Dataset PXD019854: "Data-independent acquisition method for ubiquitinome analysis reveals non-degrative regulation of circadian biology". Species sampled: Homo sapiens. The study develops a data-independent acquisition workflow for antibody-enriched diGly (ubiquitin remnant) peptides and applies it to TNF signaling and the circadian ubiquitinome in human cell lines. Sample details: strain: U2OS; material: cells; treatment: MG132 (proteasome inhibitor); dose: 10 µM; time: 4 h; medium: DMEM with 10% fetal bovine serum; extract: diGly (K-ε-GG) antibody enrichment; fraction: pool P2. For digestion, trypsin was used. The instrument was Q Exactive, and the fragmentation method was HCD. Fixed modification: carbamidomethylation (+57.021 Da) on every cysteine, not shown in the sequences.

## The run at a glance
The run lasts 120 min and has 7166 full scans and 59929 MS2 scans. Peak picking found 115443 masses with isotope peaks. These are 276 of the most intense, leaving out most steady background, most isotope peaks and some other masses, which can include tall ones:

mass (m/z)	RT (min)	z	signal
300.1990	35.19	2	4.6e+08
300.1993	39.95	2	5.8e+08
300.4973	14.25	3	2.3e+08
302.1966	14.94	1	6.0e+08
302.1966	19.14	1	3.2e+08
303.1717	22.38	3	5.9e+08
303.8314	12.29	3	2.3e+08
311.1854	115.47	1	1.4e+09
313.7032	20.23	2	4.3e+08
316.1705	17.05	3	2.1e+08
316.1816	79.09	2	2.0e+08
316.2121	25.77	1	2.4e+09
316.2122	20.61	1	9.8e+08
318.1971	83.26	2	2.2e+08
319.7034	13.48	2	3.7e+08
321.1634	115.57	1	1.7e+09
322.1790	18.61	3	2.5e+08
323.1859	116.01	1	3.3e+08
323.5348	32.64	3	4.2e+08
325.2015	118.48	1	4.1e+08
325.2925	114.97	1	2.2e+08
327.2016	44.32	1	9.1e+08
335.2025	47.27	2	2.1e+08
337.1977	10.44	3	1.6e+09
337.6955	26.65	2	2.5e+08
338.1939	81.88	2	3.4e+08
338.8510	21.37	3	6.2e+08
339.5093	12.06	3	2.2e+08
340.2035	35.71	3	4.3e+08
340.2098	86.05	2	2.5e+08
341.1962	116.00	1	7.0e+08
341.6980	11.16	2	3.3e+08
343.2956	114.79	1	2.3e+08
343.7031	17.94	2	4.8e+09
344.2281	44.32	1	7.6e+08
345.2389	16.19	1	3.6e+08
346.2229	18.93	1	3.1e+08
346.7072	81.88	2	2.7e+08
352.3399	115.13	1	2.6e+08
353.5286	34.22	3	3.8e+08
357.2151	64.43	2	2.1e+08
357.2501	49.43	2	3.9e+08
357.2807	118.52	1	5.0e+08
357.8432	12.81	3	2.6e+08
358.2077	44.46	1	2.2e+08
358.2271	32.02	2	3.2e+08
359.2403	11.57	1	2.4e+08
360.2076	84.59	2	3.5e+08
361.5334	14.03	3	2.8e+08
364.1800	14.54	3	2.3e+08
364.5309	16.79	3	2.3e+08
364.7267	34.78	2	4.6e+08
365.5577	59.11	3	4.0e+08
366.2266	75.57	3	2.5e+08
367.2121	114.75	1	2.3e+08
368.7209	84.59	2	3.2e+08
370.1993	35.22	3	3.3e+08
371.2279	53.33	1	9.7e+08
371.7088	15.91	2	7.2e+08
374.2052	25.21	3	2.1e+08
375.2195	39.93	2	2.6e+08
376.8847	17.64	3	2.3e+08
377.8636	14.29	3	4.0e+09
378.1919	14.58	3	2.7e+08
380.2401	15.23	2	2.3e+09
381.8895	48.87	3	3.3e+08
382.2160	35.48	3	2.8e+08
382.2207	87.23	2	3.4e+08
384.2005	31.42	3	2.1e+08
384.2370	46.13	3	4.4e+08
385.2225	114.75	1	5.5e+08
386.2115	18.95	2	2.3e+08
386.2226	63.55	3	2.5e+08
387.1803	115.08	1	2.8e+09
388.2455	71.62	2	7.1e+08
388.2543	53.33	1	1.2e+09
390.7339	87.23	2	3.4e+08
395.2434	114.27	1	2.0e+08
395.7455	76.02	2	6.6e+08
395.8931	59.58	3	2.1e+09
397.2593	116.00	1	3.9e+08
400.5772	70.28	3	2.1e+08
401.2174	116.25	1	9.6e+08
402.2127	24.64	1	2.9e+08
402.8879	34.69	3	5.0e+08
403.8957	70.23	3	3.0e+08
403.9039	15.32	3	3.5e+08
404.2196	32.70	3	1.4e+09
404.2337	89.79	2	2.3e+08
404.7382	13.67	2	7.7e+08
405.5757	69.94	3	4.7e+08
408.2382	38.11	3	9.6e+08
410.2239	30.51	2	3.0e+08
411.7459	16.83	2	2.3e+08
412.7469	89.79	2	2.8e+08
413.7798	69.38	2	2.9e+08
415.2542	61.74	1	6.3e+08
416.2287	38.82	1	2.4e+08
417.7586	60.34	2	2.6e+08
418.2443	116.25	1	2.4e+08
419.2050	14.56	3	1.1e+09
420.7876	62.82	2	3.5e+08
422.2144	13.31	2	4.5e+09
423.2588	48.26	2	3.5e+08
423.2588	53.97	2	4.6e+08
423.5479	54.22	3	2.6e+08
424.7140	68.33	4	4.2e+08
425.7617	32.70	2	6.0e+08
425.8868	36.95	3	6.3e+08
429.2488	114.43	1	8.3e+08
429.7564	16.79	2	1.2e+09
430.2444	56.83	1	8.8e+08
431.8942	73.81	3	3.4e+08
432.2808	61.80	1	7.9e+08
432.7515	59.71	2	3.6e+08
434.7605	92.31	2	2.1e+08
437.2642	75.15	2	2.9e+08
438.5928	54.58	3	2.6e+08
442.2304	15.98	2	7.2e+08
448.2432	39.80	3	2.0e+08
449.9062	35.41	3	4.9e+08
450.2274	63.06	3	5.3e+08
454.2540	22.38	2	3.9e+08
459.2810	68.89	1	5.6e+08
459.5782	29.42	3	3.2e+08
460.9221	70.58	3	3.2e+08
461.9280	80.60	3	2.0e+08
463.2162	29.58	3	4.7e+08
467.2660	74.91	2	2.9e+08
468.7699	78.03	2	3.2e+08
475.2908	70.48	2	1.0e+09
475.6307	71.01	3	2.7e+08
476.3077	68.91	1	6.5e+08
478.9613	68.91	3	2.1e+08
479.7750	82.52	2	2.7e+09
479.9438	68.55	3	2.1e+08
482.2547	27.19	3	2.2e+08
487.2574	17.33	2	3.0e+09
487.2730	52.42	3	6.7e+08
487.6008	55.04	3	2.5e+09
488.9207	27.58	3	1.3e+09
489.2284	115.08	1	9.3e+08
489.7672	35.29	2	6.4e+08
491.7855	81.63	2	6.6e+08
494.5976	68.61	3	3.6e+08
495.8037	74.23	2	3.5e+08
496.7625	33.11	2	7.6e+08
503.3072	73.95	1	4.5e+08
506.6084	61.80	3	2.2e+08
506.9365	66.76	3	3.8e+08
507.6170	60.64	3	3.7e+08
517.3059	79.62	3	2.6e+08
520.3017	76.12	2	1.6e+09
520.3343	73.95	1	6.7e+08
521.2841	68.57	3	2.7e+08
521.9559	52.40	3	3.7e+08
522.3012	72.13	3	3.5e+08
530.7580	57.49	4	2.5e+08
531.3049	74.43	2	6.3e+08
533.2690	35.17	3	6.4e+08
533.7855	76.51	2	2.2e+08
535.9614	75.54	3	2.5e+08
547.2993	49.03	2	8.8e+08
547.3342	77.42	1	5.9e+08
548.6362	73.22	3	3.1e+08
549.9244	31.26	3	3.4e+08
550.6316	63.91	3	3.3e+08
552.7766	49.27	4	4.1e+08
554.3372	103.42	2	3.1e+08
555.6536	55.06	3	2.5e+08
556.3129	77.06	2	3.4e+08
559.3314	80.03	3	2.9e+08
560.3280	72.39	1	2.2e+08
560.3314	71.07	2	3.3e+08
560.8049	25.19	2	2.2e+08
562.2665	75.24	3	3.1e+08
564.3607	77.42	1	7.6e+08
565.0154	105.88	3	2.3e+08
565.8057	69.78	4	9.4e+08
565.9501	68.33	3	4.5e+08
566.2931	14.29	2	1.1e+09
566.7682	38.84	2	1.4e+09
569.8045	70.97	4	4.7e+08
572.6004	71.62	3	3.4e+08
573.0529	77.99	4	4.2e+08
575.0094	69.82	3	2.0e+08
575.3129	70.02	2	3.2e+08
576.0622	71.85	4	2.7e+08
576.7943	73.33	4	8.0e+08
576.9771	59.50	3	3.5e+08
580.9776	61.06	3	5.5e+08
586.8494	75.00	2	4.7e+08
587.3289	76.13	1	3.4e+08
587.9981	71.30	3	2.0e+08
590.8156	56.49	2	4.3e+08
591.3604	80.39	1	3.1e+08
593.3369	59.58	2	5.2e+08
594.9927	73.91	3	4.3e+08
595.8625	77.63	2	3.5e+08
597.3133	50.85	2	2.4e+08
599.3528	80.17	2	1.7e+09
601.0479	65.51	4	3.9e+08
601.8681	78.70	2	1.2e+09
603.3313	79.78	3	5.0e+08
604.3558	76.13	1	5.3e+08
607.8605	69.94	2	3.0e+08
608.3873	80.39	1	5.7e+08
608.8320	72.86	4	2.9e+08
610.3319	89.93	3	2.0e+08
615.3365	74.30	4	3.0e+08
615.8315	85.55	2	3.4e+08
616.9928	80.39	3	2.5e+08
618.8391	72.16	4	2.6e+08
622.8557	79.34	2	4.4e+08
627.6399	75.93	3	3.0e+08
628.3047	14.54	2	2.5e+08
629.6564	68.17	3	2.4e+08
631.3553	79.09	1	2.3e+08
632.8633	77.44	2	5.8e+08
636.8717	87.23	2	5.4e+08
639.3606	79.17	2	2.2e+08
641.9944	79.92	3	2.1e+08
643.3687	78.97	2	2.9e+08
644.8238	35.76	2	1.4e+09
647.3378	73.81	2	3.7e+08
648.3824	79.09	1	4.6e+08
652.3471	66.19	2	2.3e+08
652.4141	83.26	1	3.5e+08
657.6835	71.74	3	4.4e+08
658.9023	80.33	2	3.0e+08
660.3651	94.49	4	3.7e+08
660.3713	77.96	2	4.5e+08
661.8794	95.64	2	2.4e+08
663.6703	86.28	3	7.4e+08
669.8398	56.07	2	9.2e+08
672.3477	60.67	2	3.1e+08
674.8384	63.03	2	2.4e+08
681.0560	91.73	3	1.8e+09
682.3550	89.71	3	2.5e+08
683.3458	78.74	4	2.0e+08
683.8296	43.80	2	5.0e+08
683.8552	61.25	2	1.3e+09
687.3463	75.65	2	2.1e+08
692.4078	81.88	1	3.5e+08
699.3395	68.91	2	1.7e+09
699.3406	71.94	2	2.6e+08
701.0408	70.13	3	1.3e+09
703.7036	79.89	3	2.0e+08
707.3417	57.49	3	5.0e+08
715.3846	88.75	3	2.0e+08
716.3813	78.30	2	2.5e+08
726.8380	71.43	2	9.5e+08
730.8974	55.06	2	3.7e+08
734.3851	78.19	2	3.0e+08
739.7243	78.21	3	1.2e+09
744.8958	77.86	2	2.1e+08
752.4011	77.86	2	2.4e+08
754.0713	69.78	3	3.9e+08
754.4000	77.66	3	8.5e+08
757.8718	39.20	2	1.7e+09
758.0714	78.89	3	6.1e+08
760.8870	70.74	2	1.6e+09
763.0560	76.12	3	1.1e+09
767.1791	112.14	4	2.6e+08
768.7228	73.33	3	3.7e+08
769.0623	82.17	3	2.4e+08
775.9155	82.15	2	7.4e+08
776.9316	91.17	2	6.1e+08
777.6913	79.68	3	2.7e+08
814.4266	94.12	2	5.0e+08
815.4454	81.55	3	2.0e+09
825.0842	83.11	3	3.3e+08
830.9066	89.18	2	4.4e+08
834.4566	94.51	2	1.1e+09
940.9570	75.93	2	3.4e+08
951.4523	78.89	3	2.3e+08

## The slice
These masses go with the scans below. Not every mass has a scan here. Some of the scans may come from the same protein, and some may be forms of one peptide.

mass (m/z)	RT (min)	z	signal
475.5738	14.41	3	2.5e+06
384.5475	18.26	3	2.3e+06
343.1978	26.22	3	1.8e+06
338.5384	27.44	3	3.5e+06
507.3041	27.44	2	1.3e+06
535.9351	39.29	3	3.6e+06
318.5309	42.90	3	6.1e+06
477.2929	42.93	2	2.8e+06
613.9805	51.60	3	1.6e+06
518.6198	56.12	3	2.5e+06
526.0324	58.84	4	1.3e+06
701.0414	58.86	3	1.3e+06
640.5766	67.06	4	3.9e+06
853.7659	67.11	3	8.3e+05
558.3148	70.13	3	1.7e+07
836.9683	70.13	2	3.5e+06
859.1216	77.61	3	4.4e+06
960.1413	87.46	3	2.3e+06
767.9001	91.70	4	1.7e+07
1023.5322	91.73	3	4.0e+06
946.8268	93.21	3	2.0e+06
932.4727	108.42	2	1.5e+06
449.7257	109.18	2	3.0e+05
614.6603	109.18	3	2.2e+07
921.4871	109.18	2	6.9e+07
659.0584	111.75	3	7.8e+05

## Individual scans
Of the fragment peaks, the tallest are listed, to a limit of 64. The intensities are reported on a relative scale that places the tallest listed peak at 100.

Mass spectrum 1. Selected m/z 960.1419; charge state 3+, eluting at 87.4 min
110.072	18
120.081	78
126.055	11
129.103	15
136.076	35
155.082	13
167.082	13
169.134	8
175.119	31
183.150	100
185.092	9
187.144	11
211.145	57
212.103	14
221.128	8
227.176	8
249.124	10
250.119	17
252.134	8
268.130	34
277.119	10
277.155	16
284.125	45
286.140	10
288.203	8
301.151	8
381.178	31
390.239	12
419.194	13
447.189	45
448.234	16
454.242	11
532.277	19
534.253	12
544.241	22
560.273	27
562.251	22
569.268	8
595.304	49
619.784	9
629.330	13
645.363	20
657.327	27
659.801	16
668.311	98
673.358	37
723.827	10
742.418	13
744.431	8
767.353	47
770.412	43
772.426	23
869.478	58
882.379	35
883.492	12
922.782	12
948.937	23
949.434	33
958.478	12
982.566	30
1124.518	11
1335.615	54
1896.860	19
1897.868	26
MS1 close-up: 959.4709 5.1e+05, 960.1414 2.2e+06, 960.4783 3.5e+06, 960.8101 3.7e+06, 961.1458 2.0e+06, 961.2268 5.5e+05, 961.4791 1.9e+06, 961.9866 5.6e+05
Potential peptides:
#1 LPPGEYILVPSTFEPNK(gg)DGDFCIR 0.99
Annotation:
- 183.15: a2
- 668.31: y10 2+
- 120.08: immonium F
- 211.15: b2
- 1335.62: y10
- 595.30: y4
- 767.35: y6
- 447.19: int. PGEY
- 284.13: int. PGE
- 770.41: b7
- 673.36: int. PGEYIL
- 882.38: y7
- 136.08: immonium Y
- 268.13: int. PST-H2O
- 949.43: y15 2+ 13C
- 381.18: int. PPGE
- 175.12: y1
- 982.57: b9
- 657.33: b6
- 560.27: int. PGEYI
- 1897.87: y15 13C
- 948.94: y15 2+
- 544.24: int. PPGEY
- 562.25: int. PSTFE
- 1896.86: y15
- 659.80: y10-NH3 2+
- 448.23: y3
- 277.16: int. YI
- 212.10: int. PN
- 155.08: int. PG
- 742.42: a7
- 167.08: int. PS-H2O
- 629.33: a6
- 390.24: int. YIL
- 883.49: b8
- 454.24: int. PNK(gg)
- 1124.52: y8
- 249.12: int. TF
- 723.83: y11-H2O 2+
- 277.12: int. FE
- 286.14: int. PST
- 619.78: y9 2+
- 185.09: int. PS
- 221.13: int. TF-CO
- 227.18: int. IL
- 569.27: int. PNK(gg)D
- 252.13: int. PPG
- 288.20: y2

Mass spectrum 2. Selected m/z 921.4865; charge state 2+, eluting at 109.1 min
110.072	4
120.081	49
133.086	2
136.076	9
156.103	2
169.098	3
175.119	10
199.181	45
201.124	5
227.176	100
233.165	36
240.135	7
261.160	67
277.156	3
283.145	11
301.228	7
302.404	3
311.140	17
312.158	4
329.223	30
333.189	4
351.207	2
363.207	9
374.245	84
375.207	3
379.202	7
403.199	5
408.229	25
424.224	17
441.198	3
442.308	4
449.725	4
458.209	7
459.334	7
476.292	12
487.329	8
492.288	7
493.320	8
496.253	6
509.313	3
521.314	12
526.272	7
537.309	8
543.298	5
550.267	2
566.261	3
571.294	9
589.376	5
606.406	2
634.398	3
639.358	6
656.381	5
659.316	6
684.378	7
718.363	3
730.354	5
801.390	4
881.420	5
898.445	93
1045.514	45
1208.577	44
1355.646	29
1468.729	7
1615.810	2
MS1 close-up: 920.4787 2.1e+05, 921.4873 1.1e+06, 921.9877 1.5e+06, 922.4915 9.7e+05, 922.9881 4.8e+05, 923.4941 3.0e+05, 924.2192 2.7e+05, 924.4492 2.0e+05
Potential peptides:
#1 ILFLFYFPAAYYASR 0.99
Annotation:
- 227.18: b2
- 898.45: y8
- 374.25: b3
- 261.16: int. LF
- 120.08: immonium F
- 1045.51: y9
- 199.18: a2
- 1208.58: y10
- 233.17: int. LF-CO
- 1355.65: y11
- 408.23: int. FLF
- 311.14: int. FY
- 424.22: int. LFY
- 521.31: int. LFLF
- 283.15: int. FY-CO
- 175.12: y1
- 136.08: immonium Y
- 571.29: int. FLFY
- 487.33: b4
- 458.21: int. FYF
- 459.33: a4
- 240.14: int. PAA
- 1468.73: y12
- 496.25: y4
- 659.32: y5
- 403.20: int. PAAY
- 881.42: y8-NH3
- 730.35: y6
- 333.19: y3
- 449.73: y8 2+
- 801.39: y7
- 169.10: int. PA
- 566.26: int. PAAYY
- 634.40: b5
- 606.41: a5
- 1615.81: y13

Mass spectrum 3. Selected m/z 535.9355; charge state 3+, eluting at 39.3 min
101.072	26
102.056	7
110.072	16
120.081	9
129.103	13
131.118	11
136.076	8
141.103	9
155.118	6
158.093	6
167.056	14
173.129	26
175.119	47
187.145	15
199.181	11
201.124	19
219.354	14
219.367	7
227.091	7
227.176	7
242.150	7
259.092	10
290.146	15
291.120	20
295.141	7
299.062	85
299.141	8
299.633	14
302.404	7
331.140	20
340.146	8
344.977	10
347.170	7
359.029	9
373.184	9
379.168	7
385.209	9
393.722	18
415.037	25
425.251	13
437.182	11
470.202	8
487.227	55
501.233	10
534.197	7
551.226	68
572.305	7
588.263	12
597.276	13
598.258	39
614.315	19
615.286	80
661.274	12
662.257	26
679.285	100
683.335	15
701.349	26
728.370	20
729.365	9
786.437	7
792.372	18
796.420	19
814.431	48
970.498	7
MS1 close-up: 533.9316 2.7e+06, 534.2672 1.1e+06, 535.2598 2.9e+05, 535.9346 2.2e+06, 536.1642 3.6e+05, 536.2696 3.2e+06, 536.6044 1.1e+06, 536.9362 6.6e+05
Potential peptides:
#1 LSK(gg)EELIQNM(ox)DR 0.99
Annotation:
- 679.29: y5
- 615.29: y5-CH4SO
- 551.23: y4
- 487.23: y4-CH4SO
- 814.43: b6
- 175.12: y1
- 662.26: y5-NH3
- 101.07: immonium Q
- 701.35: b5
- 173.13: a2
- 728.37: y6-CH4SO
- 331.14: y5-H2O 2+
- 796.42: b6-H2O
- 614.32: int. K(gg)EEL
- 201.12: b2
- 792.37: y6
- 683.34: b5-H2O
- 290.15: y2
- 425.25: b3-H2O
- 588.26: int. SK(gg)EE
- 661.27: y5-H2O
- 437.18: y3
- 199.18: int. LI-CO
- 501.23: int. K(gg)EE
- 259.09: int. EE
- 373.18: y3-CH4SO
- 340.15: y5 2+
- 227.18: int. LI
- 572.31: b4
- 242.15: int. IQ
- 102.06: immonium E
- 534.20: y4-NH3
- 786.44: a6
- 970.50: y8-CH4SO
- 158.09: y1-NH3

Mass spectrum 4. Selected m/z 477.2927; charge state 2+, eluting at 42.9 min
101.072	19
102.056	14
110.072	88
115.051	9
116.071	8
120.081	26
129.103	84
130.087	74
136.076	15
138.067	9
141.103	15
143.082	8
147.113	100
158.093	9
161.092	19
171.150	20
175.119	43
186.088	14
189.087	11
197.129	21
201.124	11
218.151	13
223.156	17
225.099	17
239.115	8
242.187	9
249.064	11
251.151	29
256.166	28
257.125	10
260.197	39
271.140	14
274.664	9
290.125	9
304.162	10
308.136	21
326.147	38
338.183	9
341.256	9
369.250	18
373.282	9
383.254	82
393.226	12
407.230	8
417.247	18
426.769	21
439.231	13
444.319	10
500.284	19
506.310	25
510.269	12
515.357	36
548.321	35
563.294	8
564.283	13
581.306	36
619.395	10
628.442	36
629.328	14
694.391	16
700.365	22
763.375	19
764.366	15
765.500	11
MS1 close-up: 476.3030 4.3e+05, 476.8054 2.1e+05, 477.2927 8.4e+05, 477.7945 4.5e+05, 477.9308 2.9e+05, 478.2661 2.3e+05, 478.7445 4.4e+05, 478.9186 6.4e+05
Potential peptides:
#1 TSHLAALLK 0.99
Annotation:
- 147.11: y1
- 110.07: immonium H
- 129.10: y1-H2O
- 383.25: y7 2+
- 130.09: y1-NH3
- 260.20: y2
- 326.15: b3
- 581.31: b6
- 628.44: y6
- 515.36: y5
- 251.15: int. HL
- 256.17: int. LAA
- 426.77: y8 2+
- 308.14: b3-H2O
- 161.09: a2
- 369.25: int. LAAL
- 225.10: int. SH
- 223.16: int. HL-CO
- 694.39: b7
- 439.23: b4
- 510.27: b5
- 393.23: int. HLAA
- 189.09: b2
- 765.50: y7
- 444.32: y4
- 242.19: y2-H2O
- 373.28: y3
- 338.18: int. SHL
- 143.08: int. AA
- 563.29: b6-H2O

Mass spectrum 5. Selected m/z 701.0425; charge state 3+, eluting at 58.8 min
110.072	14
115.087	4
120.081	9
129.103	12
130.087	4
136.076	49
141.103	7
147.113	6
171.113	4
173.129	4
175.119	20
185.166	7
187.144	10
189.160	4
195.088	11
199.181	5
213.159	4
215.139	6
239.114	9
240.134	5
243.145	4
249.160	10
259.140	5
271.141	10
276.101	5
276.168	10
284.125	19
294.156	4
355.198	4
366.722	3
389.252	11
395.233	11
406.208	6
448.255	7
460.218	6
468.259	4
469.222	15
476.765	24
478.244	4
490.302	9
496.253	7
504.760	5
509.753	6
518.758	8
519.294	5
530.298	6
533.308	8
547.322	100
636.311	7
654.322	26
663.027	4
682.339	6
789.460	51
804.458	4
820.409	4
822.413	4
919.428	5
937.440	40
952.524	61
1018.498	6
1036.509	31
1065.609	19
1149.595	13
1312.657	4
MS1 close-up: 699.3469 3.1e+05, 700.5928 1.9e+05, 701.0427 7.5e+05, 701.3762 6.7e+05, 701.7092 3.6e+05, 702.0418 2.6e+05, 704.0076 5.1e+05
Potential peptides:
#1 GSITHGTPADVLYK(gg)GTITR 0.99
Annotation:
- 547.32: y5
- 952.52: y7
- 789.46: y6
- 136.08: immonium Y
- 937.44: b10
- 1036.51: b11
- 654.32: b7
- 476.77: y7 2+
- 175.12: y1
- 284.13: int. PAD
- 1065.61: y8
- 469.22: b10 2+
- 110.07: immonium H
- 1149.60: b12
- 195.09: int. HG
- 395.23: y6 2+
- 389.25: y3
- 276.17: y2
- 187.14: int. IT-CO
- 490.30: y4
- 239.11: int. TH
- 518.76: b11 2+
- 533.31: y8 2+
- 496.25: b5
- 185.17: int. VL-CO
- 636.31: b7-H2O
- 460.22: b10-H2O 2+
- 406.21: int. YK(gg)
- 1018.50: b11-H2O
- 509.75: b11-H2O 2+
- 215.14: int. IT
- 530.30: y5-NH3
- 519.29: int. LYK(gg)
- 919.43: b10-H2O
- 259.14: y2-NH3
- 240.13: b3-H2O
- 478.24: b5-H2O
- 1312.66: b13
- 468.26: a5
- 822.41: b9
- 213.16: int. VL

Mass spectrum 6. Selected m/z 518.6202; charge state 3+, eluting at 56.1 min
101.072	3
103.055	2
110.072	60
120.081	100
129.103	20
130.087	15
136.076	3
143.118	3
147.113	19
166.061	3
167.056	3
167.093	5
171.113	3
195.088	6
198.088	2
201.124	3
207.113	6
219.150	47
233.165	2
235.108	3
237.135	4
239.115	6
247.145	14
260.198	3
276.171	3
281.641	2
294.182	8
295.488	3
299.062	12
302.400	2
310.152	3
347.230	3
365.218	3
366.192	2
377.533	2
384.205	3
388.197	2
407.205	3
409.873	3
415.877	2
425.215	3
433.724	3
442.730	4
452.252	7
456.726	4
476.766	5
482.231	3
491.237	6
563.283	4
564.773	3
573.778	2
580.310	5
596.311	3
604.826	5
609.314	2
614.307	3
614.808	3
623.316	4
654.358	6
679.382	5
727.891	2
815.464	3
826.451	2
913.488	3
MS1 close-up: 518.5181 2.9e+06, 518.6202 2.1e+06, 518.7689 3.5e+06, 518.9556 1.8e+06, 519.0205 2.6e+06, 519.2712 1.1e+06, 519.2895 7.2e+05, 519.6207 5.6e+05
Potential peptides:
#1 VFVAANHNGSPLSIK 0.99
Annotation:
- 120.08: immonium F
- 110.07: immonium H
- 219.15: a2
- 129.10: y1-H2O
- 147.11: y1
- 130.09: y1-NH3
- 247.15: b2
- 654.36: y13 2+
- 476.77: y9 2+
- 604.83: y12 2+
- 347.23: y3
- 201.12: int. LS
- 815.46: y8
- 171.11: int. VA
- 260.20: y2
- 143.12: int. VA-CO
- 596.31: y12-NH3 2+
- 727.89: y14 2+

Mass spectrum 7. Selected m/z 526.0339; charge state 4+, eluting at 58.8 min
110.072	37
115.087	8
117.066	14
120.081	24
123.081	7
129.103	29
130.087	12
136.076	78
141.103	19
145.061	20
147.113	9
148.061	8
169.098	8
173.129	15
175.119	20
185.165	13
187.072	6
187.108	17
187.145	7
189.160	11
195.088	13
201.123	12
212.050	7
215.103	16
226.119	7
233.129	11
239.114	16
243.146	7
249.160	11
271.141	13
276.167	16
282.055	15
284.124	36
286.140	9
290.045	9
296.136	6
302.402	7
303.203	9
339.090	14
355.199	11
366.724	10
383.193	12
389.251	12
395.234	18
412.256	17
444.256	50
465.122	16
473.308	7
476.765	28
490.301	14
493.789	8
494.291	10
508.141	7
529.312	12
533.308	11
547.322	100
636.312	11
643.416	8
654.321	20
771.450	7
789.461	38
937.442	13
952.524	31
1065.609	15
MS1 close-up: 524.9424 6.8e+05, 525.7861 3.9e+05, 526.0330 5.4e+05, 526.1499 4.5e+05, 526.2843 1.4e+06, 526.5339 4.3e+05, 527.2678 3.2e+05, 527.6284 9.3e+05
The same neutral mass as scan 5, at another charge and at about the same time. The peaks in common include that scan's y4, y5, y6, y6 2+, y7, y7 2+, y8 and y8 2+.
Potential peptides:
#1 GSITHGTPADVLYK(gg)GTITR 0.99
Annotation:
- 547.32: y5
- 136.08: immonium Y
- 789.46: y6
- 110.07: immonium H
- 284.12: int. PAD
- 952.52: y7
- 476.77: y7 2+
- 175.12: y1
- 145.06: b2
- 654.32: b7
- 141.10: int. PA-CO
- 395.23: y6 2+
- 187.11: int. DV-CO
- 239.11: int. TH
- 215.10: int. DV
- 276.17: y2
- 173.13: int. SI-CO
- 1065.61: y8
- 490.30: y4
- 117.07: a2
- 937.44: b10
- 195.09: int. HG
- 389.25: y3
- 383.19: int. PADV
- 201.12: int. SI
- 529.31: y5-H2O
- 636.31: b7-H2O
- 533.31: y8 2+
- 286.14: int. ADV
- 169.10: int. PA
- 771.45: y6-H2O
- 187.07: int. AD
- 296.14: int. THG

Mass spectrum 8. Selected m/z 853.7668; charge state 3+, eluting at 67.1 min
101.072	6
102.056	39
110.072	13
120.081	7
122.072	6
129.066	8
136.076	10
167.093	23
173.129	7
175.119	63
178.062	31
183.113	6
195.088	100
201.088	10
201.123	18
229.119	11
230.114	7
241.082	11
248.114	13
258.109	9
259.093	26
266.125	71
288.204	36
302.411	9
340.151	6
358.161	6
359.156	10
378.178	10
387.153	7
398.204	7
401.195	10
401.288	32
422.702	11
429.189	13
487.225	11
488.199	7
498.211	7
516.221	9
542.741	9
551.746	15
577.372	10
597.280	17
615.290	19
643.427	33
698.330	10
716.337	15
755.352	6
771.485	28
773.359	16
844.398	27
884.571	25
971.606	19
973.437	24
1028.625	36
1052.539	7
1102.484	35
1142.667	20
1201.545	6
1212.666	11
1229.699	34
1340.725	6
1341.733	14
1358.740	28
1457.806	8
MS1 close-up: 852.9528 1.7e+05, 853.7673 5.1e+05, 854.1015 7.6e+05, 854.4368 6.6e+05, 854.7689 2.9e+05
Potential peptides:
#1 GHAYSVTGAEEVESNGSLQK(gg)LIR 0.99
Annotation:
- 195.09: b2
- 266.13: b3
- 175.12: y1
- 102.06: immonium E
- 1028.63: y8
- 288.20: y2
- 1102.48: b11
- 1229.70: y10
- 643.43: y4
- 401.29: y3
- 1358.74: y11
- 771.49: y5
- 844.40: b9
- 259.09: int. EE
- 884.57: y6
- 973.44: b10
- 167.09: a2
- 1142.67: y9
- 615.29: b6
- 971.61: y7
- 201.12: int. VT
- 597.28: b6-H2O
- 773.36: b8
- 551.75: b11 2+
- 716.34: b7
- 248.11: b3-H2O
- 110.07: immonium H
- 429.19: b4
- 1212.67: y10-NH3
- 487.23: b10 2+
- 241.08: int. EE-H2O
- 422.70: b9 2+
- 229.12: int. EV
- 136.08: immonium Y
- 378.18: b8-H2O 2+
- 359.16: int. TGAE
- 401.20: a4
- 698.33: b7-H2O
- 201.09: int. AE
- 516.22: b5
- 542.74: b11-H2O 2+
- 258.11: int. GAE
- 129.07: int. GA
- 1457.81: y12
- 230.11: int. TGA
- 387.15: int. GAEE
- 498.21: b5-H2O
- 173.13: int. VT-CO
- 1201.55: b12
- 340.15: int. EEV-H2O
- 358.16: int. EEV
- 755.35: b8-H2O
- 101.07: immonium Q
- 183.11: int. VT-H2O
- 1340.73: y11-H2O

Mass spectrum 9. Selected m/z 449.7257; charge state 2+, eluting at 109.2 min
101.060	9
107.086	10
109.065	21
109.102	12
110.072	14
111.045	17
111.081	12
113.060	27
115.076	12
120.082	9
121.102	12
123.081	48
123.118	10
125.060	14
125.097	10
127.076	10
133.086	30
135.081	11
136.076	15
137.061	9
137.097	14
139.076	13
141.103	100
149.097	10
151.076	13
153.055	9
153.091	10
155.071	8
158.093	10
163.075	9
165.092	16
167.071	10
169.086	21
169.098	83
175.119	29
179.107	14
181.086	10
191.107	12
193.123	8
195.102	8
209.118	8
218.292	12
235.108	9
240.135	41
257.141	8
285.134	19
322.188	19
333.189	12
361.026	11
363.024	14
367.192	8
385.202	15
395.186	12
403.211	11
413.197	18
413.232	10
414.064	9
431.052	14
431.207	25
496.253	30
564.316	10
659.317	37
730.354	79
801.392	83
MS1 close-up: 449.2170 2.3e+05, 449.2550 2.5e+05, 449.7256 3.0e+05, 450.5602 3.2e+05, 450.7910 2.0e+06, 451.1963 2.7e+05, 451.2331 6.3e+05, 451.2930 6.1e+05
Against scan 2, the neutral mass is about 943.52 Da lighter. Shared peaks include scan 2's y1, y3, y4, y5, y6 and y7.
Potential peptides:
#1 PAAYYASR 0.99
Annotation:
- 141.10: a2
- 801.39: y7
- 169.10: b2
- 730.35: y6
- 240.14: b3
- 659.32: y5
- 496.25: y4
- 175.12: y1
- 136.08: immonium Y
- 333.19: y3
- 158.09: y1-NH3
- 235.11: int. AY

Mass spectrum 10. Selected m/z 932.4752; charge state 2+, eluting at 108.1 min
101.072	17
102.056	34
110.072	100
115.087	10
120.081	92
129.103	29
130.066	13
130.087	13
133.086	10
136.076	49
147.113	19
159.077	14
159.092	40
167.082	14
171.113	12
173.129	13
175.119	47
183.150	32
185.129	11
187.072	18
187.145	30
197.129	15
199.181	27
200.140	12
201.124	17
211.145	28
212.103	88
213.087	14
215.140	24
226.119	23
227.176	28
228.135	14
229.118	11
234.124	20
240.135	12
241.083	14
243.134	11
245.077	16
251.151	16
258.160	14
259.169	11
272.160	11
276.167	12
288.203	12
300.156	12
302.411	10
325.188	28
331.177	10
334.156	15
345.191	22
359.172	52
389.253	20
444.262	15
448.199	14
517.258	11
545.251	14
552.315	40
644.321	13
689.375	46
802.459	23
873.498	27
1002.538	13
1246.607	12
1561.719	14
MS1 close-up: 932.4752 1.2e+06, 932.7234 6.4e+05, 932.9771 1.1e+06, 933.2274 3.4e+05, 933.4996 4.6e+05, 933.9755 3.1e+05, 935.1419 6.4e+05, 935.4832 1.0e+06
Potential peptides: unknown

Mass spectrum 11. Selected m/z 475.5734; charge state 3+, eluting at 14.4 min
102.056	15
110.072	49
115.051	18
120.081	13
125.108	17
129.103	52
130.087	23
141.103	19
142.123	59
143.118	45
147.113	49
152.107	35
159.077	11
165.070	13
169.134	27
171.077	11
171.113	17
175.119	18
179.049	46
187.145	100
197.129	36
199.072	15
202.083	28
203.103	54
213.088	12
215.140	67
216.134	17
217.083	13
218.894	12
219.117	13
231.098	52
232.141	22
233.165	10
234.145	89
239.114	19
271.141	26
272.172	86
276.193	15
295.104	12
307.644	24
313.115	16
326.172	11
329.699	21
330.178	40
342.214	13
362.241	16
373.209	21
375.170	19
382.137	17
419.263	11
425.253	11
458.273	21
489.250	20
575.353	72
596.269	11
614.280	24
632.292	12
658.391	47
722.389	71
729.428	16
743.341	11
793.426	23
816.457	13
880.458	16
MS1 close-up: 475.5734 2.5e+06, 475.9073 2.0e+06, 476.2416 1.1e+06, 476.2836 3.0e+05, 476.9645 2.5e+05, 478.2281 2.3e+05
Potential peptides:
#1 LTESNSAM(ox)VK(gg)SK 0.99
Annotation:
- 187.15: a2
- 234.15: y2
- 575.35: y4
- 722.39: y5
- 215.14: b2
- 129.10: y1-H2O
- 147.11: y1
- 658.39: y5-CH4SO
- 197.13: b2-H2O
- 614.28: b6-H2O
- 793.43: y6
- 130.09: y1-NH3
- 458.27: y3-H2O
- 489.25: int. M(ox)VK(gg)
- 216.13: y2-H2O
- 729.43: y6-CH4SO
- 880.46: y7
- 102.06: immonium E
- 816.46: y7-CH4SO
- 632.29: b6
- 326.17: b3-H2O

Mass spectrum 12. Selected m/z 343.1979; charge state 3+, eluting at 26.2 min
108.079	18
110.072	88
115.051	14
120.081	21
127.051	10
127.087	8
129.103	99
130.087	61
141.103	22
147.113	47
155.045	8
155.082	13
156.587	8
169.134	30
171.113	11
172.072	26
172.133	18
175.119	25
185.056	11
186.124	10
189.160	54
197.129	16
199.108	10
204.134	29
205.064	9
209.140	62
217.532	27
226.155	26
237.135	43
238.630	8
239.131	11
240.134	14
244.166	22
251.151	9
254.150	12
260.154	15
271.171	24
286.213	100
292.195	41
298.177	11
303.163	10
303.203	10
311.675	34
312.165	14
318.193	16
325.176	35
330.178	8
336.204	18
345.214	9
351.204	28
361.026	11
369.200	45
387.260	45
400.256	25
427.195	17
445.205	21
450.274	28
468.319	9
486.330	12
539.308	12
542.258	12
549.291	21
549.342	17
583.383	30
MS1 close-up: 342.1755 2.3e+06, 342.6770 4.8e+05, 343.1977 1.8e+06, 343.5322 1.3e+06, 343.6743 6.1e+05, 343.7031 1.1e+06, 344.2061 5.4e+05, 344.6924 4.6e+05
Potential peptides: unidentified

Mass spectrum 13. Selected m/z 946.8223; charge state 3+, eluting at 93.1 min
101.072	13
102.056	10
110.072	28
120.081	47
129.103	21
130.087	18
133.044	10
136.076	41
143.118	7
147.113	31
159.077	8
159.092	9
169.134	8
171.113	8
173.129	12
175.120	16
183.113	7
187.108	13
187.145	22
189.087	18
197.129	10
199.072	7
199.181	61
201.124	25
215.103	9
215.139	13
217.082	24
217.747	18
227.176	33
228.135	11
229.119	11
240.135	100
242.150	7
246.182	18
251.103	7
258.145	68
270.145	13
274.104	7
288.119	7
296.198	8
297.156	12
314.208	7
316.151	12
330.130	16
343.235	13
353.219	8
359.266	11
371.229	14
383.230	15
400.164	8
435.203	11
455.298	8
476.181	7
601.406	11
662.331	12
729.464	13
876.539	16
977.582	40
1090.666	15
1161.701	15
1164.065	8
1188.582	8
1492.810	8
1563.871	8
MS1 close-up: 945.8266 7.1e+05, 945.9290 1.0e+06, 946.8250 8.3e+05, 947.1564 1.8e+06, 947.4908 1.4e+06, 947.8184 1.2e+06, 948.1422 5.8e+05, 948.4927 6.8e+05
Potential peptides:
#1 GSLLGCSIDITSAADSEAITFQK(gg)LVK 0.90
Annotation:
- 240.14: b3-H2O
- 258.15: b3
- 120.08: immonium F
- 977.58: y7
- 147.11: y1
- 129.10: y1-H2O
- 246.18: y2
- 130.09: y1-NH3
- 876.54: y6
- 1090.67: y8
- 1161.70: y9
- 371.23: b4
- 729.46: y5
- 101.07: immonium Q
- 343.24: a4
- 316.15: int. SID
- 359.27: y3
- 601.41: y4
- 133.04: immonium C(cam)
- 102.06: immonium E
- 296.20: int. SLL-H2O
- 455.30: int. K(gg)LV
- 353.22: b4-H2O
- 1492.81: y12
- 274.10: int. ADS
- 476.18: int. CSID
- 314.21: int. SLL
- 288.12: int. SEA

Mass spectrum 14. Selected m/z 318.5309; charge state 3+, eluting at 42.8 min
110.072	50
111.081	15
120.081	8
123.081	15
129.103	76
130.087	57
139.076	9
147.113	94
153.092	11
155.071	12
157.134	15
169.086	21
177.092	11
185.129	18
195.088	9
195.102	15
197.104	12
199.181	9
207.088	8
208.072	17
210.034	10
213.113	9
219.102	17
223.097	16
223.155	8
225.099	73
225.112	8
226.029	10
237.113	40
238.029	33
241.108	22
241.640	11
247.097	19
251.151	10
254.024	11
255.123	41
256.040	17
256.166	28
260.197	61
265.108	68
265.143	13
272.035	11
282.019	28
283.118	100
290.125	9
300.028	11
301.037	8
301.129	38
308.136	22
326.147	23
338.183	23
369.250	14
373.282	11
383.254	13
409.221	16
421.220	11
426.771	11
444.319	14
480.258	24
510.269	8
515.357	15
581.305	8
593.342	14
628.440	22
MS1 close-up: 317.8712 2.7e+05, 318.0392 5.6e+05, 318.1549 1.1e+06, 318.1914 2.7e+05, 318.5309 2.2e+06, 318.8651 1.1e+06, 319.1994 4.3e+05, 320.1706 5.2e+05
The same neutral mass as scan 4, at another charge and at about the same time. The peaks in common include scan 4's y1, y2, y3, y4, y5, y6, y7 2+ and y8 2+.
Potential peptides:
#1 TSHLAALLK 0.99
Annotation:
- 147.11: y1
- 129.10: y1-H2O
- 260.20: y2
- 130.09: y1-NH3
- 110.07: immonium H
- 256.17: int. LAA
- 338.18: int. SHL
- 326.15: b3
- 628.44: y6
- 308.14: b3-H2O
- 409.22: int. SHLA
- 515.36: y5
- 444.32: y4
- 369.25: int. LAAL
- 383.25: y7 2+
- 373.28: y3
- 421.22: b4-H2O
- 426.77: y8 2+
- 581.31: b6
- 510.27: b5

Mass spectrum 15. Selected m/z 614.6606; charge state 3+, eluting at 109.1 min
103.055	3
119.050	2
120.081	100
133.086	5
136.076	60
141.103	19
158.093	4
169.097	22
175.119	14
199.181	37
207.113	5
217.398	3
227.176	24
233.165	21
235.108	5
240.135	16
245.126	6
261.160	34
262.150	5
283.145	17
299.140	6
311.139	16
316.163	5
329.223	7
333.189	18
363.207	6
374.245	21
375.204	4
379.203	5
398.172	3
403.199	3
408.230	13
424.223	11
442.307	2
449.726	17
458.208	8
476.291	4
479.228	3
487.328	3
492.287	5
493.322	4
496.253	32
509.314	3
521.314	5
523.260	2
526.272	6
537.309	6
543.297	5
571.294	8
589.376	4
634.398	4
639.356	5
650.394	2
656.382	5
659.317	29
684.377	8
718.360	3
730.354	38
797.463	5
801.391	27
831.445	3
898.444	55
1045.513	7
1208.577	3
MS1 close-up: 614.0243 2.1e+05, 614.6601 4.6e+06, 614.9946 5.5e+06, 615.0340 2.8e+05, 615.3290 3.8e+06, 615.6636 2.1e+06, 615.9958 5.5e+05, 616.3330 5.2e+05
The same neutral mass as scan 2, in a different charge state and at about the same time. The peaks in common include that scan's y4, y5, y6, y7, y8, y8 2+, y9 and y10.
Potential peptides:
#1 ILFLFYFPAAYYASR 0.99
Annotation:
- 120.08: immonium F
- 136.08: immonium Y
- 898.44: y8
- 730.35: y6
- 199.18: a2
- 261.16: int. LF
- 496.25: y4
- 659.32: y5
- 801.39: y7
- 227.18: b2
- 169.10: int. PA
- 233.17: int. LF-CO
- 374.25: b3
- 141.10: int. PA-CO
- 333.19: y3
- 449.73: y8 2+
- 283.15: int. FY-CO
- 240.14: int. PAA
- 311.14: int. FY
- 175.12: y1
- 408.23: int. FLF
- 424.22: int. LFY
- 571.29: int. FLFY
- 458.21: int. FYF
- 1045.51: y9
- 245.13: y2-NH3
- 316.16: y3-NH3
- 521.31: int. LFLF
- 262.15: y2
- 235.11: int. AY
- 797.46: b6
- 207.11: int. AY-CO
- 158.09: y1-NH3
- 634.40: b5
- 398.17: int. AYY
- 1208.58: y10
- 487.33: b4
- 479.23: y4-NH3
- 403.20: int. PAAY
- 523.26: y9 2+

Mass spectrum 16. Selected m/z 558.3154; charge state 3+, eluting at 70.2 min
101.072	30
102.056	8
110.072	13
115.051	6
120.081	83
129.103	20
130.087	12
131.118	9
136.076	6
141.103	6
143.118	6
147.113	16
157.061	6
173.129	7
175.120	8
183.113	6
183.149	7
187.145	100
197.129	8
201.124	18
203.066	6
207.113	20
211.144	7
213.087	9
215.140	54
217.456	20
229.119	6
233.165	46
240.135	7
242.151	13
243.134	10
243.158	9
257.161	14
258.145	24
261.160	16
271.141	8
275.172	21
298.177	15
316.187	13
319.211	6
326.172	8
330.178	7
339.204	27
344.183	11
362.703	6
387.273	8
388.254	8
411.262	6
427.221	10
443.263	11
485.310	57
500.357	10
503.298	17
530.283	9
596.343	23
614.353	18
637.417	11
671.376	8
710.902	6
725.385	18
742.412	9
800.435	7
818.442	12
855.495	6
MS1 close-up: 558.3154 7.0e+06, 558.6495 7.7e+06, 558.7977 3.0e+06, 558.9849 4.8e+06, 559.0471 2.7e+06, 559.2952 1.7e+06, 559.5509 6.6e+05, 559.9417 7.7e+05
Potential peptides:
#1 FLK(gg)SIDLQEPLQK 0.99
Annotation:
- 120.08: immonium F
- 485.31: y4
- 233.17: a2
- 101.07: immonium Q
- 339.20: int. PLQ
- 258.15: y2-NH3
- 596.34: y5-H2O
- 275.17: y2
- 129.10: y1-H2O
- 725.39: y6-NH3
- 614.35: y5
- 201.12: int. SI
- 503.30: b3
- 147.11: y1
- 261.16: b2
- 257.16: y2-H2O
- 242.15: int. LQ
- 130.09: y1-NH3
- 818.44: b6
- 443.26: int. LK(gg)S
- 243.16: y4 2+
- 742.41: y6
- 388.25: y3
- 102.06: immonium E
- 211.14: int. PL
- 183.15: int. PL-CO
- 173.13: int. SI-CO
- 330.18: int. K(gg)S
- 800.44: b6-H2O
- 362.70: y6-H2O 2+
- 229.12: int. ID
- 855.50: y7
- 183.11: int. SI-H2O

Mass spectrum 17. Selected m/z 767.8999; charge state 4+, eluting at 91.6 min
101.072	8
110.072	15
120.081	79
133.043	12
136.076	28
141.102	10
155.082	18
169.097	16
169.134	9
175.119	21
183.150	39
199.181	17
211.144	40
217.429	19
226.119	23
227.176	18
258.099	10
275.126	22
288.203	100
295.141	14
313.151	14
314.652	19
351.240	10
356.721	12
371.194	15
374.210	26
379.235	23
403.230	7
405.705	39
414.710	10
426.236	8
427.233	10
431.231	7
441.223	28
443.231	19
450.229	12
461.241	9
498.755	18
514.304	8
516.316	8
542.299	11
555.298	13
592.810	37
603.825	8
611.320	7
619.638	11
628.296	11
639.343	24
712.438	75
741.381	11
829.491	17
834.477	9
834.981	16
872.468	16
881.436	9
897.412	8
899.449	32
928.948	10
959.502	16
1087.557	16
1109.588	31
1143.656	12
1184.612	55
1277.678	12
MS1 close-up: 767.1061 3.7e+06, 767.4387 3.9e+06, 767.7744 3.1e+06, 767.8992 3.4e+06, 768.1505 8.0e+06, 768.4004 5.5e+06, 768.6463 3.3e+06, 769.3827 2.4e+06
Potential peptides:
#1 HHPQQLSAPLPAPLYSFPGASCPVLDLR 0.99
Annotation:
- 288.20: y2
- 120.08: immonium F
- 712.44: y6
- 1184.61: y11
- 211.14: int. PL
- 405.71: b7-H2O 2+
- 183.15: int. PL-CO
- 592.81: y11 2+
- 899.45: b8
- 1109.59: b10
- 441.22: b8-H2O 2+
- 136.08: immonium Y
- 374.21: int. PLY
- 639.34: b12 2+
- 379.24: int. APLP
- 226.12: int. PQ
- 275.13: b2
- 175.12: y1
- 314.65: b5 2+
- 498.76: b9 2+
- 155.08: int. PG
- 872.47: y7
- 1087.56: y10
- 169.10: int. AP
- 959.50: y8
- 110.07: immonium H
- 371.19: b6 2+
- 313.15: int. PGAS
- 555.30: b10 2+
- 1277.68: b12
- 356.72: y6 2+
- 450.23: b8 2+
- 133.04: immonium C(cam)
- 542.30: int. PAPLY
- 628.30: b5
- 741.38: b6
- 141.10: int. AP-CO
- 414.71: b7 2+
- 881.44: b8-H2O
- 461.24: int. PLYS
- 603.83: b11 2+
- 516.32: y4
- 101.07: immonium Q
- 403.23: y3

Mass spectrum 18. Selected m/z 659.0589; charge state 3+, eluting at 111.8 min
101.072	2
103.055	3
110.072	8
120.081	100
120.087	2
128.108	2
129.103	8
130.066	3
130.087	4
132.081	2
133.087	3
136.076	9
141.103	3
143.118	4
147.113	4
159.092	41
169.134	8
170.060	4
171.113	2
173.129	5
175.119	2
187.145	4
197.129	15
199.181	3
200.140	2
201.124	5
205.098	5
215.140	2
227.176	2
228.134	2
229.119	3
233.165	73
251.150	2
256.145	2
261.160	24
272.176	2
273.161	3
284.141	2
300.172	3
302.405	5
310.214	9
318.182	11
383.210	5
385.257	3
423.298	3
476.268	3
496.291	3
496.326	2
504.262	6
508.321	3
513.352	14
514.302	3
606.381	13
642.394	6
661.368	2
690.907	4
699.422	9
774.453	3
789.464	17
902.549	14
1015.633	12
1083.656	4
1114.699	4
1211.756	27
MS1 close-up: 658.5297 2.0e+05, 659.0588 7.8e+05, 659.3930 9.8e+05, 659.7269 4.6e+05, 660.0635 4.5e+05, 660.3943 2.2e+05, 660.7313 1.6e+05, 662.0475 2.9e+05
Potential peptides:
#1 FLFGIWPVILFEPLRK 0.98
Annotation:
- 120.08: immonium F
- 233.17: a2
- 159.09: immonium W
- 1211.76: y10
- 261.16: b2
- 789.46: y6
- 197.13: int. PV
- 902.55: y7
- 513.35: y4
- 606.38: y10 2+
- 1015.63: y8
- 318.18: int. LFG
- 699.42: y11 2+
- 310.21: int. PVI
- 169.13: int. PV-CO
- 129.10: y1-H2O
- 504.26: int. FGIW
- 642.39: y5
- 383.21: int. WPV
- 205.10: int. FG
- 147.11: y1
- 690.91: y11-NH3 2+
- 1114.70: y9
- 143.12: int. GI-CO
- 130.09: y1-NH3
- 423.30: int. PVIL
- 300.17: int. IW
- 496.29: int. IWPV
- 508.32: y8 2+
- 199.18: int. IL-CO
- 272.18: int. IW-CO
- 227.18: int. IL
- 256.15: int. WP-CO
- 284.14: int. WP
- 171.11: int. GI
- 496.33: y4-NH3
- 200.14: y3-NH3 2+

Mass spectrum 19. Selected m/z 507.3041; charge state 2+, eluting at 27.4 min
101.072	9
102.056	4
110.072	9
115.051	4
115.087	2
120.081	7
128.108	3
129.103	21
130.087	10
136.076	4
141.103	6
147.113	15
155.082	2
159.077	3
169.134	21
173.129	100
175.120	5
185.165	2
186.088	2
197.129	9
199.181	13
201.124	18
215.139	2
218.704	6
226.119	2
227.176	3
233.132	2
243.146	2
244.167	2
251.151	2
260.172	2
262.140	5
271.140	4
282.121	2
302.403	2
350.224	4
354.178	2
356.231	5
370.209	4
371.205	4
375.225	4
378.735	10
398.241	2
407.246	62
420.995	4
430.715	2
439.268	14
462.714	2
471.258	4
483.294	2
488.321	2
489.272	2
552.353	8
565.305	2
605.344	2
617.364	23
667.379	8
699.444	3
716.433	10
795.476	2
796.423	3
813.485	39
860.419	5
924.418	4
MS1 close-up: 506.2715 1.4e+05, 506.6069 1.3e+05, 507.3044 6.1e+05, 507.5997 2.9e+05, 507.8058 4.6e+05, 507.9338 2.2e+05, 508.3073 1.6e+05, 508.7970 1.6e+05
Potential peptides:
#1 TVPVK(gg)IDK 0.98
Annotation:
- 173.13: a2
- 407.25: y6 2+
- 813.49: y6
- 617.36: y4
- 169.13: int. VP-CO
- 129.10: y1-H2O
- 201.12: b2
- 147.11: y1
- 439.27: int. PVK(gg)
- 130.09: y1-NH3
- 716.43: y5
- 197.13: int. VP
- 552.35: int. PVK(gg)I
- 667.38: int. PVK(gg)ID
- 262.14: y2
- 356.23: int. K(gg)I
- 375.23: y3
- 471.26: int. K(gg)ID
- 398.24: y6-H2O 2+
- 795.48: y6-H2O

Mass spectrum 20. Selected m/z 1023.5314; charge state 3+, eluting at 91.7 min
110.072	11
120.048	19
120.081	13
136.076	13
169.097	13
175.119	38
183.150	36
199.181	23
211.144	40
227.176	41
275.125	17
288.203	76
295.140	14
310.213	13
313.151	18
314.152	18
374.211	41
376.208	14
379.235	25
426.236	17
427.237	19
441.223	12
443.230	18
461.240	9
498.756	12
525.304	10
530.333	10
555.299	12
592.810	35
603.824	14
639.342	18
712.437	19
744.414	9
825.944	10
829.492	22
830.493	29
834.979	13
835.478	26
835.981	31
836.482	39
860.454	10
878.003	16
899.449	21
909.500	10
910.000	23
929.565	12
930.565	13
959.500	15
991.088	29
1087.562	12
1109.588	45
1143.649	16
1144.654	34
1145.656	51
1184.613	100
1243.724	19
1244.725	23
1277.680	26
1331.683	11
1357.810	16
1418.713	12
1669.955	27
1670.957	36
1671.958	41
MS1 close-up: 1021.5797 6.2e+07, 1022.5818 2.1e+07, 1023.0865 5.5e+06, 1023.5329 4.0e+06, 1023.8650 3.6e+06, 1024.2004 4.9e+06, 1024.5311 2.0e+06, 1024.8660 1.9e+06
The same neutral mass as scan 17, at another charge and at about the same time. Shared peaks include that scan's b12 2+, y1, y2, y6, y8, y10, y11 and y11 2+.
Potential peptides:
#1 HHPQQLSAPLPAPLYSFPGASCPVLDLR 0.99
Annotation:
- 1184.61: y11
- 288.20: y2
- 1109.59: b10
- 374.21: int. PLY
- 175.12: y1
- 592.81: y11 2+
- 1277.68: b12
- 379.24: int. APLP
- 899.45: b8
- 712.44: y6
- 313.15: int. PGAS
- 639.34: b12 2+
- 275.13: b2
- 959.50: y8
- 603.82: b11 2+
- 120.08: immonium F
- 310.21: int. PVL
- 136.08: immonium Y
- 555.30: b10 2+
- 441.22: b8-H2O 2+
- 1418.71: y13
- 1087.56: y10
- 498.76: b9 2+
- 110.07: immonium H
- 1331.68: y12
- 825.94: b15 2+
- 860.45: b16-H2O 2+
- 461.24: int. PLYS
- 744.41: b14 2+

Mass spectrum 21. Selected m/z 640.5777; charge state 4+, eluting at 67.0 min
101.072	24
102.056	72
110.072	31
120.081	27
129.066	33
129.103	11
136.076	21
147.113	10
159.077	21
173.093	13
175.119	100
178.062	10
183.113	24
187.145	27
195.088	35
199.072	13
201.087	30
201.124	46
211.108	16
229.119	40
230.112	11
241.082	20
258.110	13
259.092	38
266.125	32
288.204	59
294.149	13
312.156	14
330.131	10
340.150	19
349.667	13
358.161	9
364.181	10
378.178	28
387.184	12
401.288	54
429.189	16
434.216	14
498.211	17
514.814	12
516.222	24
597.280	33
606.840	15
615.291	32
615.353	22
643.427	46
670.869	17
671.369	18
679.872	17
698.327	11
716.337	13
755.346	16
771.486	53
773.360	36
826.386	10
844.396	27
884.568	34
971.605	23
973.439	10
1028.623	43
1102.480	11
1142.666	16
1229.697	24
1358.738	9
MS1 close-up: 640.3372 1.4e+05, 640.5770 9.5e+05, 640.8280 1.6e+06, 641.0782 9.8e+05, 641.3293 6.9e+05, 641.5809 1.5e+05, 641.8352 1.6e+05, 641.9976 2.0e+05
The same neutral mass as scan 8, at another charge and at about the same time. Shared peaks include that scan's y4, y5, y6, y7, y8, y9, y10 and y11.
Potential peptides:
#1 GHAYSVTGAEEVESNGSLQK(gg)LIR 0.99
Annotation:
- 175.12: y1
- 102.06: immonium E
- 288.20: y2
- 401.29: y3
- 771.49: y5
- 201.12: int. VT
- 643.43: y4
- 1028.62: y8
- 229.12: int. EV
- 259.09: int. EE
- 773.36: b8
- 195.09: b2
- 884.57: y6
- 597.28: b6-H2O
- 129.07: int. GA
- 615.29: b6
- 266.13: b3
- 110.07: immonium H
- 201.09: int. AE
- 378.18: b8-H2O 2+
- 844.40: b9
- 516.22: b5
- 183.11: int. VT-H2O
- 101.07: immonium Q
- 1229.70: y10
- 971.61: y7
- 615.35: y10 2+
- 159.08: int. TG
- 136.08: immonium Y
- 241.08: int. EE-H2O
- 340.15: int. EEV-H2O
- 671.37: y11-H2O 2+ 13C
- 670.87: y11-H2O 2+
- 679.87: y11 2+
- 498.21: b5-H2O
- 429.19: b4
- 755.35: b8-H2O
- 1142.67: y9
- 211.11: int. EV-H2O
- 606.84: y10-NH3 2+
- 173.09: int. AE-CO
- 258.11: int. GAE
- 349.67: b7-H2O 2+
- 716.34: b7
- 387.18: b8 2+
- 514.81: y8 2+
- 1102.48: b11
- 230.11: int. TGA
- 698.33: b7-H2O
- 973.44: b10
- 330.13: int. AEE
- 826.39: b9-H2O
- 358.16: int. EEV
- 1358.74: y11

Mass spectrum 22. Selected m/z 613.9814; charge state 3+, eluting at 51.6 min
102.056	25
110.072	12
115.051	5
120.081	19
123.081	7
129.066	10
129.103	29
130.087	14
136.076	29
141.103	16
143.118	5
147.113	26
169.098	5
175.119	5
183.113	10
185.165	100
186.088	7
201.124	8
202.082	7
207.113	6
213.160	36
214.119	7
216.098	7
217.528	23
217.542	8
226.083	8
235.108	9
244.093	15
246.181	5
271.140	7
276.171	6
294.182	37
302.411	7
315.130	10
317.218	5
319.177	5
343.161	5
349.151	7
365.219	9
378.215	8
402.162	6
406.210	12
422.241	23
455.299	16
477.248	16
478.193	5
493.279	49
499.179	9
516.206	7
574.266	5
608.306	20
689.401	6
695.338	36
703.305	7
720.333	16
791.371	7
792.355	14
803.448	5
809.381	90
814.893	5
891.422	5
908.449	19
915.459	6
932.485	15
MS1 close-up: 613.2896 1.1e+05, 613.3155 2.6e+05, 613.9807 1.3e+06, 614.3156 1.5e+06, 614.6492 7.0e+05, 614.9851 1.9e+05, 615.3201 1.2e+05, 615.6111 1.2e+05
Potential peptides:
#1 VLK(gg)YANEVNSDAGAFK 0.99
Annotation:
- 185.17: a2
- 809.38: y8
- 493.28: y5
- 294.18: y2
- 695.34: y7
- 213.16: b2
- 129.10: y1-H2O
- 136.08: immonium Y
- 147.11: y1
- 102.06: immonium E
- 422.24: y4
- 608.31: y6
- 908.45: y9
- 120.08: immonium F
- 455.30: b3
- 477.25: int. K(gg)YA
- 932.49: b7
- 244.09: int. NE
- 792.36: y8-NH3
- 130.09: y1-NH3
- 406.21: int. K(gg)Y
- 315.13: int. ANE
- 129.07: int. AG
- 183.11: y3 2+
- 365.22: y3
- 235.11: int. YA
- 378.22: int. K(gg)Y-CO
- 226.08: int. NE-H2O
- 216.10: int. NE-CO
- 349.15: int. YAN
- 202.08: int. NS
- 186.09: int. AN
- 791.37: y8-H2O
- 214.12: int. VN
- 689.40: b5
- 276.17: y2-H2O
- 207.11: int. YA-CO
- 915.46: b7-NH3
- 478.19: int. YANE
- 891.42: y9-NH3
- 343.16: int. NEV
- 803.45: b6

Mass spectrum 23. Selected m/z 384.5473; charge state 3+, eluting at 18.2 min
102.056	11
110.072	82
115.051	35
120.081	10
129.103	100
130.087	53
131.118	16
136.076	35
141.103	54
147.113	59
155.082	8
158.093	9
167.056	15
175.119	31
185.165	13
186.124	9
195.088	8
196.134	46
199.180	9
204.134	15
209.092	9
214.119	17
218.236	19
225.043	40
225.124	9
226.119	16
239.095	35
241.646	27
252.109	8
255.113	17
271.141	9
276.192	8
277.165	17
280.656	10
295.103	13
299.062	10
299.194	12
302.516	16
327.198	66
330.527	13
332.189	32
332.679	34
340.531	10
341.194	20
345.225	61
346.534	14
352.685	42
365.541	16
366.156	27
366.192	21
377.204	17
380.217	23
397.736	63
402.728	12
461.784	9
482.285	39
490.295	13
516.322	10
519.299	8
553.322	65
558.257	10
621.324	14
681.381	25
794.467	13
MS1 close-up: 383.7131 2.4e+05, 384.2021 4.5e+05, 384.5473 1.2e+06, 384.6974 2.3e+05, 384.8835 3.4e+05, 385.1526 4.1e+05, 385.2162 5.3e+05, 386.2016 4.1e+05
Potential peptides:
#1 DK(gg)LQAHGIR 0.99
Annotation:
- 110.07: immonium H
- 553.32: y5
- 397.74: y7 2+
- 345.23: y3
- 482.29: y4
- 332.68: y6-NH3 2+
- 175.12: y1
- 241.65: y4 2+
- 681.38: y6
- 341.19: y6 2+
- 277.17: y5 2+
- 794.47: y7
- 158.09: y1-NH3

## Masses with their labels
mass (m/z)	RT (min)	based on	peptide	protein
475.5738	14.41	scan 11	LTESNSAM(ox)VK(gg)SK	NCOR2
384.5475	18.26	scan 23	DK(gg)LQAHGIR	UMPS
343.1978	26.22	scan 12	unlabelled	-
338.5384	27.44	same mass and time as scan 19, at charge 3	TVPVK(gg)IDK	SRP68
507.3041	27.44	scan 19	TVPVK(gg)IDK	SRP68
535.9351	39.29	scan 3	LSK(gg)EELIQNM(ox)DR	NCOR2
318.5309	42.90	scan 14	TSHLAALLK	NSUN5 (or a close relative)
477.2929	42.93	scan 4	TSHLAALLK	NSUN5 (or a close relative)
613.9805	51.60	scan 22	VLK(gg)YANEVNSDAGAFK	SRP68
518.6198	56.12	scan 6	VFVAANHNGSPLSIK	UMPS
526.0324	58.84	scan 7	GSITHGTPADVLYK(gg)GTITR	NCOR2
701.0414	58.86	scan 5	GSITHGTPADVLYK(gg)GTITR	NCOR2
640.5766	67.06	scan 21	GHAYSVTGAEEVESNGSLQK(gg)LIR	CAPN2
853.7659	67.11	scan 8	GHAYSVTGAEEVESNGSLQK(gg)LIR	CAPN2
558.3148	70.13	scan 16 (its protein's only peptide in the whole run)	FLK(gg)SIDLQEPLQK	GNE (rests on one peptide)
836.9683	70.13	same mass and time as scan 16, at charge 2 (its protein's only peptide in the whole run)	FLK(gg)SIDLQEPLQK	GNE (rests on one peptide)
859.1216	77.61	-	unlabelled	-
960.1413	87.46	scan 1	LPPGEYILVPSTFEPNK(gg)DGDFCIR	CAPN2
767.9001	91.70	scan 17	HHPQQLSAPLPAPLYSFPGASCPVLDLR	NCOR2
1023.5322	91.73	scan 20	HHPQQLSAPLPAPLYSFPGASCPVLDLR	NCOR2
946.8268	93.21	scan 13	GSLLGCSIDITSAADSEAITFQK(gg)LVK	CAPN2
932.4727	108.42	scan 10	unlabelled	-
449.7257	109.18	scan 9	PAAYYASR	G6PC3
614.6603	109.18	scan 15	ILFLFYFPAAYYASR	G6PC3
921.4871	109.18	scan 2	ILFLFYFPAAYYASR	G6PC3
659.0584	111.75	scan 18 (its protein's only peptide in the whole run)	FLFGIWPVILFEPLRK	ACER3 (rests on one peptide)

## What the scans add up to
- Scans 1, 8, 13 and 21: 3 peptides of Calpain-2 catalytic subunit (CAPN2, P17655). These scans cover residues 235-283 and 477-500 of its 700 residues.
- Scans 2, 9 and 15: 2 peptides of Glucose-6-phosphatase 3 (G6PC3, Q9BUM1). These scans cover residues 37-51 of its 346 residues.
- Scans 3, 5, 7, 11, 17 and 20: 4 peptides of Nuclear receptor corepressor 2 (NCOR2, Q9Y618). These scans cover residues 167-178, 1227-1245, 2147-2174 and 2272-2283 of its 2514 residues.
- Scans 6 and 23: 2 peptides of Uridine 5'-monophosphate synthase (UMPS, P11172). These scans cover residues 161-169 and 205-219 of its 480 residues.
- Scans 19 and 22: 2 peptides of Signal recognition particle subunit SRP68 (SRP68, Q9UHB9). These scans cover residues 302-309 and 489-504 of its 627 residues.